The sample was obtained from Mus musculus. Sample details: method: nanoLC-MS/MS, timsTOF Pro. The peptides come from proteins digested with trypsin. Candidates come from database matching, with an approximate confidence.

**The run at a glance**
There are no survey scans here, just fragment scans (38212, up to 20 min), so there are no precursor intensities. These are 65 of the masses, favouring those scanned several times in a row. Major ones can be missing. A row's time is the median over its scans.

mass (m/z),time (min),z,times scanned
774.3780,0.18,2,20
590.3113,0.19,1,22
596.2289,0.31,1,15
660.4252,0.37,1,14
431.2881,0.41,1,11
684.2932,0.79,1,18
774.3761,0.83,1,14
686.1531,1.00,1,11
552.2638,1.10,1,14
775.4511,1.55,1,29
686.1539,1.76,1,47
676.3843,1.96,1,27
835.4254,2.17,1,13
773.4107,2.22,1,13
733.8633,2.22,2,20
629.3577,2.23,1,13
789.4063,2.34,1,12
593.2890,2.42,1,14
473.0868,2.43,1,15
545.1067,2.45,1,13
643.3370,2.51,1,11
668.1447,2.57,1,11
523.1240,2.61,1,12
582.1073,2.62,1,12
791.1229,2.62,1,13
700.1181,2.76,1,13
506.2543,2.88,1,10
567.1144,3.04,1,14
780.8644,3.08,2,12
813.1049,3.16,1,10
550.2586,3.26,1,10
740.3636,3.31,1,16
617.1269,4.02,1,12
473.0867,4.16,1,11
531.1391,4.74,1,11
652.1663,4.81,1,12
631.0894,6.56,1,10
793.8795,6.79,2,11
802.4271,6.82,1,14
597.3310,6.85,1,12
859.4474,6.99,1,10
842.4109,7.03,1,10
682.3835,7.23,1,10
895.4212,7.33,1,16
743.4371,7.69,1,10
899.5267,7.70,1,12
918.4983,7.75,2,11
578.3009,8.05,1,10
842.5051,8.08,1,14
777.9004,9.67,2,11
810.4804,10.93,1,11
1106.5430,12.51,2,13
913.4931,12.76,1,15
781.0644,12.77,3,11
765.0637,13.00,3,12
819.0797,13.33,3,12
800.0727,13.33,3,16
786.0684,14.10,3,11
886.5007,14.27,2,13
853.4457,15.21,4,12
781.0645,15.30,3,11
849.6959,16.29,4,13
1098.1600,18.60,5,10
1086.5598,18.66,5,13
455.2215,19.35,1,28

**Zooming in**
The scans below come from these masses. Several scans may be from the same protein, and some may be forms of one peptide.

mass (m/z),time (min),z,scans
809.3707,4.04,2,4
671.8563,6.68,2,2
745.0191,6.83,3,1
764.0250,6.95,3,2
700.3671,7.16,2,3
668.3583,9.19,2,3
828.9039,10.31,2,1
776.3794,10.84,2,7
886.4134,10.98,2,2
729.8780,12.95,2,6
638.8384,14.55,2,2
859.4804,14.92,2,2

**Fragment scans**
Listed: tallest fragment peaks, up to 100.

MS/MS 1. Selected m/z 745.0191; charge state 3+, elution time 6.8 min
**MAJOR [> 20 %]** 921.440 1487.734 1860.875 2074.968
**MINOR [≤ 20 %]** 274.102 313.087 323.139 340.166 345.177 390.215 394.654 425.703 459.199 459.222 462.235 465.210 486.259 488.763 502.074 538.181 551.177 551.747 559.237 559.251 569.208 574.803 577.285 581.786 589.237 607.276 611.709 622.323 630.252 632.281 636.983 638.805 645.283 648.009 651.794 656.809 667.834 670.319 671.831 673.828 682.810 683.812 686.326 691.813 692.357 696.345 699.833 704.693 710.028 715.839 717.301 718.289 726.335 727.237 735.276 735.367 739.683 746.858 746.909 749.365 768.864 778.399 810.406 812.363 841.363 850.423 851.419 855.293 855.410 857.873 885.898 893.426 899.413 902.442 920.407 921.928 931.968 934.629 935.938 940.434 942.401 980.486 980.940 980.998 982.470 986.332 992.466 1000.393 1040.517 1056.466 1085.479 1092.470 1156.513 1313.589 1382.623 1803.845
Sequence: SADVGGEEPKDQVATSESELGK
Confidence in the match: 0.90
Protein: Nuclear autoantigenic sperm protein (Nasp, Q99MD9)
Ions assigned: {"274.102": "b3", "425.703": "y8++", "574.803": "y11++", "607.276": "b12++", "656.809": "b13++", "683.812": "b14-NH3++", "696.345": "y13++", "749.365": "y7", "850.423": "y8", "885.898": "b18-NH3++", "893.426": "y17-H2O++", "902.442": "y17++", "921.440": "y9", "921.928": "y18-H2O++", "980.486": "y19++", "1085.479": "b11", "1803.845": "y17", "1860.875": "y18", "2074.968": "y20"}

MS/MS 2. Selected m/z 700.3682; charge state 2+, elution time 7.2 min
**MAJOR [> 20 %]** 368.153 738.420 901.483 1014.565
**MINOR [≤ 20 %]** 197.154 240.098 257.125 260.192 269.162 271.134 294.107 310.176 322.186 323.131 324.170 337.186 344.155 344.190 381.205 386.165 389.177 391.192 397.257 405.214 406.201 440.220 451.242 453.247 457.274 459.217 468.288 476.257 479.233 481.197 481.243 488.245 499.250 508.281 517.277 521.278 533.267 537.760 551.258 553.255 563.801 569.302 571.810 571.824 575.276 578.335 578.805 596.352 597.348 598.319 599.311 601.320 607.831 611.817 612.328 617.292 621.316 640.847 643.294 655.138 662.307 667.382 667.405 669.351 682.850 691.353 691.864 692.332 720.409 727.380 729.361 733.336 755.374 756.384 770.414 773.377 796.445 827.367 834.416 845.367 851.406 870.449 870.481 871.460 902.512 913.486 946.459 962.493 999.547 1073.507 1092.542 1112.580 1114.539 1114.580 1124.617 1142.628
Sequence: [Carbamidomethyl]-EAQLYAAQAHLK
Confidence in the match: 0.65
Protein: Nuclear autoantigenic sperm protein (Nasp, Q99MD9), if the peptide is right
Ions assigned: {"240.098": "b2-H2O", "260.192": "y2", "322.186": "internal-AHL", "368.153": "b3-H2O", "386.165": "b3", "397.257": "y3", "451.242": "y8++", "468.288": "y4", "481.243": "b4-H2O", "499.250": "b4", "571.824": "y10++", "596.352": "y5", "662.307": "b5", "667.382": "y6", "691.353": "prec-H2O++", "691.864": "prec-NH3++", "733.336": "b6", "738.420": "y7", "901.483": "y8", "1014.565": "y9", "1142.628": "y10"}

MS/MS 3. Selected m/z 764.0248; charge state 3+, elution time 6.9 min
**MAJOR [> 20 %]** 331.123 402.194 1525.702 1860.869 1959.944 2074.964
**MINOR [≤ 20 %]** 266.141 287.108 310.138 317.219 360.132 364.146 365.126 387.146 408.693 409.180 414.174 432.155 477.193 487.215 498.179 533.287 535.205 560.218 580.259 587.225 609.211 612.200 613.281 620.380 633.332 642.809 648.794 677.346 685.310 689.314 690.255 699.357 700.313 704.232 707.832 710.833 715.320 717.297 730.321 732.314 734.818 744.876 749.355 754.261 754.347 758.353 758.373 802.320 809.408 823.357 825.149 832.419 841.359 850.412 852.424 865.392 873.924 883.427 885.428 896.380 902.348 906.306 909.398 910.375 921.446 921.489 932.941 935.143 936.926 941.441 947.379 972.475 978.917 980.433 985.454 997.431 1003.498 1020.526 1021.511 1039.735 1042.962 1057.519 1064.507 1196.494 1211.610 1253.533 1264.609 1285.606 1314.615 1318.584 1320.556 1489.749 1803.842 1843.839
Relative to scan 1, the neutral mass is about 57.02 Da heavier. Recurring here: scan 1's y7, y8, y9, y17, y18 and y20. Shifted by that mass, divided by the ion's charge: that scan's b3 to 331.123, b13++ to 685.310.
Sequence: [Carbamidomethyl]-SADVGGEEPKDQVATSESELGK
Confidence in the match: 0.70
Protein: Nuclear autoantigenic sperm protein (Nasp, Q99MD9), if the peptide is right
Ions assigned: {"317.219": "y3", "331.123": "b3", "487.215": "b5", "533.287": "y5", "685.310": "b13++", "744.876": "y14++", "749.355": "y7", "758.353": "prec-NH3+++", "802.320": "b8", "809.408": "y15++", "832.419": "y8-H2O", "850.412": "y8", "865.392": "y16-NH3++", "873.924": "y16++", "921.446": "y9", "978.917": "b19-NH3++", "1003.498": "y10-NH3", "1020.526": "y10", "1064.507": "y21-H2O++", "1253.533": "b12-NH3", "1803.842": "y17", "1843.839": "y18-NH3", "1860.869": "y18", "1959.944": "y19", "2074.964": "y20"}

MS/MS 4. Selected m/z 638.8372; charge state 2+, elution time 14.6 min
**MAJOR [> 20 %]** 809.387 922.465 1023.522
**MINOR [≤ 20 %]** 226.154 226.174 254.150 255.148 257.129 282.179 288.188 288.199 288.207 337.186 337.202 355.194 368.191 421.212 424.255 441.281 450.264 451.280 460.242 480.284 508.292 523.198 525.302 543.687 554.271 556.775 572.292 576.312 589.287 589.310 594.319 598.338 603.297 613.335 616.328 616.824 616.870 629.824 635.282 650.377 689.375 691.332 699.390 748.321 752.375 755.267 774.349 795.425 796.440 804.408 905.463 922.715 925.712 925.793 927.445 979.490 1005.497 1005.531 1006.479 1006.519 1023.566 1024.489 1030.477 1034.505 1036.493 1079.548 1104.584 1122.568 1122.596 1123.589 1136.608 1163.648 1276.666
Sequence: [Carbamidomethyl]-PVTLGYWDIR
Confidence in the match: 0.85
Protein: Glutathione S-transferase Mu 6 (Gstm6, O35660)
Ions assigned: {"226.154": "a2", "254.150": "b2", "288.199": "y2", "337.186": "b3-H2O", "355.194": "b3", "450.264": "b4-H2O", "525.302": "b5", "572.292": "y4-NH3", "589.310": "y4", "629.824": "prec-H2O++", "752.375": "y5", "809.387": "y6", "905.463": "y7-NH3", "922.465": "y7", "1005.531": "y8-H2O", "1006.519": "y8-NH3", "1023.522": "y8", "1104.584": "y9-H2O", "1122.596": "y9", "1276.666": "prec"}

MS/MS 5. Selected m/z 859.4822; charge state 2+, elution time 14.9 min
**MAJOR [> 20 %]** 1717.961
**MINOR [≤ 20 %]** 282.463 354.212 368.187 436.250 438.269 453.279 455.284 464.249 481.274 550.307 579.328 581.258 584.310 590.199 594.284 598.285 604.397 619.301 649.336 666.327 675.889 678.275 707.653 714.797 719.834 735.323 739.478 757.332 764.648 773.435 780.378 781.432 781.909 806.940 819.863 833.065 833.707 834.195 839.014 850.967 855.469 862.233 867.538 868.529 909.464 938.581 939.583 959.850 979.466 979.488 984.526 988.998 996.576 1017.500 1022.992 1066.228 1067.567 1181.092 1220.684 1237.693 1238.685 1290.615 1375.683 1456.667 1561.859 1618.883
Sequence: VGPNLPDSAQPLQLLR
Confidence in the match: 0.90
Protein: Protein chibby homolog 2 (Cby2, Q32MG2)
Ions assigned: {"368.187": "b4", "453.279": "a5", "464.249": "b5-NH3", "481.274": "b5", "675.889": "y12++", "739.478": "y6", "780.378": "b8", "781.432": "y14++", "850.967": "prec-NH3++", "867.538": "y7", "938.581": "y8", "979.488": "b10", "1237.693": "y11", "1561.859": "y14", "1618.883": "y15", "1717.961": "prec"}

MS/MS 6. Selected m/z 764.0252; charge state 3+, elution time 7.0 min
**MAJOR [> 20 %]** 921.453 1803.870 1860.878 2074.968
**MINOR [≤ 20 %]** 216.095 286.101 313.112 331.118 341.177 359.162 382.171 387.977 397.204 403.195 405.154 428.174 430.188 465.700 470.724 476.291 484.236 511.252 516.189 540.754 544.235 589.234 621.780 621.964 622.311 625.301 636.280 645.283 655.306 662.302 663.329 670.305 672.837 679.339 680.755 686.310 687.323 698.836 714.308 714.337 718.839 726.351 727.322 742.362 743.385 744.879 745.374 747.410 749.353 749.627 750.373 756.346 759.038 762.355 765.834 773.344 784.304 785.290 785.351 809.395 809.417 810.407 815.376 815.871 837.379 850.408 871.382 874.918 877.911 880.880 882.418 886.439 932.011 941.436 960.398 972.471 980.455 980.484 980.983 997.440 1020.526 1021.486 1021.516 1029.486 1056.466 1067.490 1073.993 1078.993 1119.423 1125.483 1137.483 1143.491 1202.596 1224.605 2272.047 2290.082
Against scan 1, the neutral mass is about 57.02 Da heavier. Recurring here: that scan's y7, y8, y9, y17, y18, y19++ and y20.
Sequence: [Carbamidomethyl]-SADVGGEEPKDQVATSESELGK
Confidence in the match: 0.70
Protein: Nuclear autoantigenic sperm protein (Nasp, Q99MD9), if the peptide is right
Ions assigned: {"216.095": "b2", "313.112": "b3-H2O", "430.188": "b4", "484.236": "internal-EEPK", "544.235": "b6", "744.879": "y14++", "745.374": "y14++ isotope", "749.353": "y7", "762.355": "b15-H2O++", "784.304": "b8-H2O", "809.395": "y15++", "850.408": "y8", "921.453": "y9", "980.484": "y19++", "980.983": "y19++ isotope", "1020.526": "y10", "1029.486": "y20-NH3++", "1125.483": "b11-NH3", "1803.870": "y17", "1860.878": "y18", "2074.968": "y20"}

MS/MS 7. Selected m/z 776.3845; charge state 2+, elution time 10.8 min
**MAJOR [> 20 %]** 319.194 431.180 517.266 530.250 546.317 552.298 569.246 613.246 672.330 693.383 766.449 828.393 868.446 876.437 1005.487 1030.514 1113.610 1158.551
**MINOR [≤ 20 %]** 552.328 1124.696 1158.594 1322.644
Sequence: TVGYTVTGPEDTRR
Confidence in the match: 0.60
Protein: a variant or close relative of Phosphomannomutase 2 (Pmm2, Q9Z2M7), if the peptide is right
Ions assigned: {"876.437": "b9", "1005.487": "b10", "1030.514": "y9"}

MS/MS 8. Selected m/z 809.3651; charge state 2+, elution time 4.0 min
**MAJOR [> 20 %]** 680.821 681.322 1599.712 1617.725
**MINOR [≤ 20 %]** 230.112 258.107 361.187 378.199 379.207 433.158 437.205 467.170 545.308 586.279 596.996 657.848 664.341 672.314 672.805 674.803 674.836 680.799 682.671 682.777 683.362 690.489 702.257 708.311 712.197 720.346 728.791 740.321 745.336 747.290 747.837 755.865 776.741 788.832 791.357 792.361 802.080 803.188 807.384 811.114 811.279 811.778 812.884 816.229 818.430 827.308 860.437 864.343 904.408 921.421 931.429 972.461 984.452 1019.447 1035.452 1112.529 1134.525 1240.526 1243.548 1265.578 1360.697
Sequence: QEPEVNGGSGDAVSSGK
Confidence in the match: 0.99
Protein: Nuclear autoantigenic sperm protein (Nasp, Q99MD9)
Ions assigned: {"230.112": "a2", "258.107": "b2", "378.199": "y4", "467.170": "b4-NH3", "672.314": "y15-NH3++", "680.821": "y15++", "681.322": "y15++ isotope", "720.346": "y8", "745.336": "y16++", "807.384": "y9", "904.408": "y11-NH3", "921.421": "y11", "1035.452": "y12", "1134.525": "y13", "1240.526": "b13", "1617.725": "prec"}

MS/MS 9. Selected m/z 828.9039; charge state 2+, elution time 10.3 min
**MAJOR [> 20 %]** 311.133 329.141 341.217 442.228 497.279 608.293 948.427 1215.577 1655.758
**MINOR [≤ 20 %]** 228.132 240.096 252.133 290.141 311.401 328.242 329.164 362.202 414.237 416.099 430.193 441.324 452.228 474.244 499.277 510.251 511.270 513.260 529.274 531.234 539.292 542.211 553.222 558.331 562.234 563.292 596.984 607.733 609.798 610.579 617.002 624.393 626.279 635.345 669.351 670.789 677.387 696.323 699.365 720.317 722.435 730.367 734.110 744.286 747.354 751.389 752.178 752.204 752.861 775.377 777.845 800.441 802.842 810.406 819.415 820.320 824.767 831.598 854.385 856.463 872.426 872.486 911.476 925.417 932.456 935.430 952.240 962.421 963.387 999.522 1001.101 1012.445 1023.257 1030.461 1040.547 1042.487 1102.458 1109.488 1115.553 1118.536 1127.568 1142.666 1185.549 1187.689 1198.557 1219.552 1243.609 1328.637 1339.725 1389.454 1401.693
Sequence: [Carbamidomethyl]-EAAIPGLNEDEVASGK
Confidence in the match: 0.35
Protein: Nuclear autoantigenic sperm protein (Nasp, Q99MD9), if the peptide is right
Ions assigned: {"240.096": "b2-H2O", "311.133": "b3-H2O", "329.141": "b3", "362.202": "y4", "442.228": "b4", "539.292": "b5", "608.293": "y12++", "626.279": "internal-PGLNED", "935.430": "b9-NH3", "948.427": "y9", "1118.536": "y11", "1198.557": "y12-NH3", "1215.577": "y12"}

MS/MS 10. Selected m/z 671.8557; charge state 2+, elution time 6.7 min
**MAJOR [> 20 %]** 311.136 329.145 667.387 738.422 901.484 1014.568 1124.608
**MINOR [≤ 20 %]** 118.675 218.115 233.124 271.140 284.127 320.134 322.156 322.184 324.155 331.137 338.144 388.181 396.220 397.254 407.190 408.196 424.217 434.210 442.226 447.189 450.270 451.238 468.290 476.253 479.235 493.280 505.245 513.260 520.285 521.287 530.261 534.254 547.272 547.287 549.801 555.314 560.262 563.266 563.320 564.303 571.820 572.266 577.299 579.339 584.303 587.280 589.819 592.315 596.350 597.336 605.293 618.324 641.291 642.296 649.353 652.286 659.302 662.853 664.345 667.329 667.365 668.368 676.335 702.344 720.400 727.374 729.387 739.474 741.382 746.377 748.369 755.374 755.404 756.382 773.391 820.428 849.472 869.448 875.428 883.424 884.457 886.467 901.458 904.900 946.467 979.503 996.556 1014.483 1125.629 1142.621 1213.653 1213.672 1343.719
Sequence: EAQLYAAQAHLK
Confidence in the match: 0.99
Protein: Nuclear autoantigenic sperm protein (Nasp, Q99MD9)
Ions assigned: {"271.140": "internal-AAQ", "311.136": "b3-H2O", "329.145": "b3", "397.254": "y3", "408.196": "internal-AQAH", "424.217": "b4-H2O", "442.226": "b4", "468.290": "y4", "571.820": "y10++", "577.299": "a5", "587.280": "b5-H2O", "596.350": "y5", "605.293": "b5", "659.302": "b6-NH3", "662.853": "prec-H2O++", "667.387": "y6", "676.335": "b6", "738.422": "y7", "875.428": "b8", "884.457": "y8-NH3", "901.484": "y8", "946.467": "b9", "1014.568": "y9", "1142.621": "y10", "1213.672": "y11"}

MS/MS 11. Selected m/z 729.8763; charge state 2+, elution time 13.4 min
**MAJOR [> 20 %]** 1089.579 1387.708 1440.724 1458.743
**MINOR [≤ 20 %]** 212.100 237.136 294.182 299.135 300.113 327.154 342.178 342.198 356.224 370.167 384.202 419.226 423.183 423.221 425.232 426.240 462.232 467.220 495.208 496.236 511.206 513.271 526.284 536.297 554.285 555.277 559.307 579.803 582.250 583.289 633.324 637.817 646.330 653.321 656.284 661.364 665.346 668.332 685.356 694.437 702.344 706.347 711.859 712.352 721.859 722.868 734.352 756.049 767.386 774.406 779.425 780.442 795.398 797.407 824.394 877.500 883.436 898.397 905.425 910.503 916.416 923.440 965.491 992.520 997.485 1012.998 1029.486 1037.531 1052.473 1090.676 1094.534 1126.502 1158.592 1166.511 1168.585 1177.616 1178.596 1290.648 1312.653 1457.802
Sequence: APNSPDVLEIEFK
Confidence in the match: 0.99
Protein: Argininosuccinate synthase (Ass1, P16460)
Ions assigned: {"294.182": "y2", "299.135": "internal-PNS", "342.198": "internal-VLE", "370.167": "b4", "423.221": "y3", "467.220": "b5", "536.297": "y9-H2O++", "579.803": "y10-H2O++", "582.250": "b6", "665.346": "y5", "685.356": "y12-H2O++", "877.500": "y7", "905.425": "b9-H2O", "923.440": "b9", "992.520": "y8", "1089.579": "y9", "1158.592": "y10-H2O", "1290.648": "y11", "1312.653": "b12", "1387.708": "y12", "1458.743": "prec"}

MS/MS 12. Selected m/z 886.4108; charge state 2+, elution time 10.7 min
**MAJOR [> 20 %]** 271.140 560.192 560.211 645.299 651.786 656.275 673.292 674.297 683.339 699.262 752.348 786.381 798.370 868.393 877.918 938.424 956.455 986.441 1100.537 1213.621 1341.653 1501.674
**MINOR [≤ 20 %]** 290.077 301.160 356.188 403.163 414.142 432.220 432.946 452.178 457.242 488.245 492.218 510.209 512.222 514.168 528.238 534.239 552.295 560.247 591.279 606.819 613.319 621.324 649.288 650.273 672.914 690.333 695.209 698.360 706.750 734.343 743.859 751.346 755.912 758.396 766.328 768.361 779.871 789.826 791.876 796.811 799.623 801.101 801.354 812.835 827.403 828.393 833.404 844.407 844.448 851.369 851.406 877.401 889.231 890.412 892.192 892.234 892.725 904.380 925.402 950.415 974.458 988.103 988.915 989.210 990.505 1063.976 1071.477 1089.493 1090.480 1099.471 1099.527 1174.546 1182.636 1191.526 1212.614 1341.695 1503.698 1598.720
Sequence: [Carbamidomethyl]-NVC[Carbamidomethyl]EILTSDPEGGPAR
Confidence in the match: 0.35
Protein: Ropporin-1-like protein (Ropn1l, Q9EQ00), if the peptide is right
Ions assigned: {"271.140": "b2", "290.077": "internal-C[Carbamidomethyl]E", "403.163": "internal-C[Carbamidomethyl]EI", "414.142": "b3-NH3", "457.242": "y5", "560.211": "b4", "606.819": "y12++", "645.299": "a5", "656.275": "b5-NH3", "673.292": "b5", "683.339": "y7", "751.346": "y14++", "768.361": "b6-H2O", "786.381": "b6", "791.876": "y15-H2O++", "798.370": "y8", "877.401": "prec-H2O++", "956.455": "b8-H2O", "974.458": "b8", "986.441": "y10", "1071.477": "b9-H2O", "1089.493": "b9", "1099.527": "y11", "1212.614": "y12", "1341.653": "y13", "1501.674": "y14"}

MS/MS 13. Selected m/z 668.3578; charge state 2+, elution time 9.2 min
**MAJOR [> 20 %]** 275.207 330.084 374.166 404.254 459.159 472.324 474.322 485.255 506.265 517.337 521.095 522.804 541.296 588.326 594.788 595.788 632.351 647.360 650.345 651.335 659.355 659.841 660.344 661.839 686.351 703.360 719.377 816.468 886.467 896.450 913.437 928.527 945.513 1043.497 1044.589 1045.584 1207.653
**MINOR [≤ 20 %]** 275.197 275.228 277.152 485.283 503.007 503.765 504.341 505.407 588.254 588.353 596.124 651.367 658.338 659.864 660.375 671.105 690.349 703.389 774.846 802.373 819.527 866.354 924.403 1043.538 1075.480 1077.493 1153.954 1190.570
Sequence: QYVELADLEKK
Confidence in the match: 0.99
Protein: Ropporin-1-like protein (Ropn1l, Q9EQ00)
Ions assigned: {"275.207": "y2", "374.166": "b3-NH3", "404.254": "y3", "517.337": "y4", "522.804": "y9++", "632.351": "y5", "659.355": "prec-H2O++", "659.841": "prec-NH3++", "686.351": "b6-H2O", "703.389": "y6", "802.373": "b7-NH3", "816.468": "y7", "945.513": "y8", "1043.497": "b9-H2O", "1044.589": "y9", "1045.584": "y9 isotope", "1207.653": "y10"}

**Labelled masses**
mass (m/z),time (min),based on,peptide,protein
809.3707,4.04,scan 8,QEPEVNGGSGDAVSSGK,Nasp
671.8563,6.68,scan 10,EAQLYAAQAHLK,Nasp
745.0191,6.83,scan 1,SADVGGEEPKDQVATSESELGK,Nasp
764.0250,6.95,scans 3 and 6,[Carbamidomethyl]-SADVGGEEPKDQVATSESELGK (uncertain),"Nasp, if the peptide is right"
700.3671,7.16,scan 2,[Carbamidomethyl]-EAQLYAAQAHLK (uncertain),"Nasp, if the peptide is right"
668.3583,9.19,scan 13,QYVELADLEKK,Ropn1l
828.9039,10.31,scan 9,[Carbamidomethyl]-EAAIPGLNEDEVASGK (only a guess),"Nasp, if the peptide is right"
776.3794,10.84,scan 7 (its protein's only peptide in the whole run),TVGYTVTGPEDTRR (uncertain),"a variant or close relative of Pmm2, if the peptide is right (rests on one peptide)"
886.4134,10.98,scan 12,[Carbamidomethyl]-NVC[Carbamidomethyl]EILTSDPEGGPAR (only a guess),"Ropn1l, if the peptide is right"
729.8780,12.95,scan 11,APNSPDVLEIEFK,Ass1
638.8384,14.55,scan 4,[Carbamidomethyl]-PVTLGYWDIR,Gstm6
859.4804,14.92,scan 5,VGPNLPDSAQPLQLLR,Cby2

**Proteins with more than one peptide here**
- Scans 1, 8 and 10: 3 peptides of Nuclear autoantigenic sperm protein (Nasp, Q99MD9). These scans cover residues 304-325, 522-533 and 723-739 of its 773 residues. Scans 2, 3, 6 and 9 may belong here too.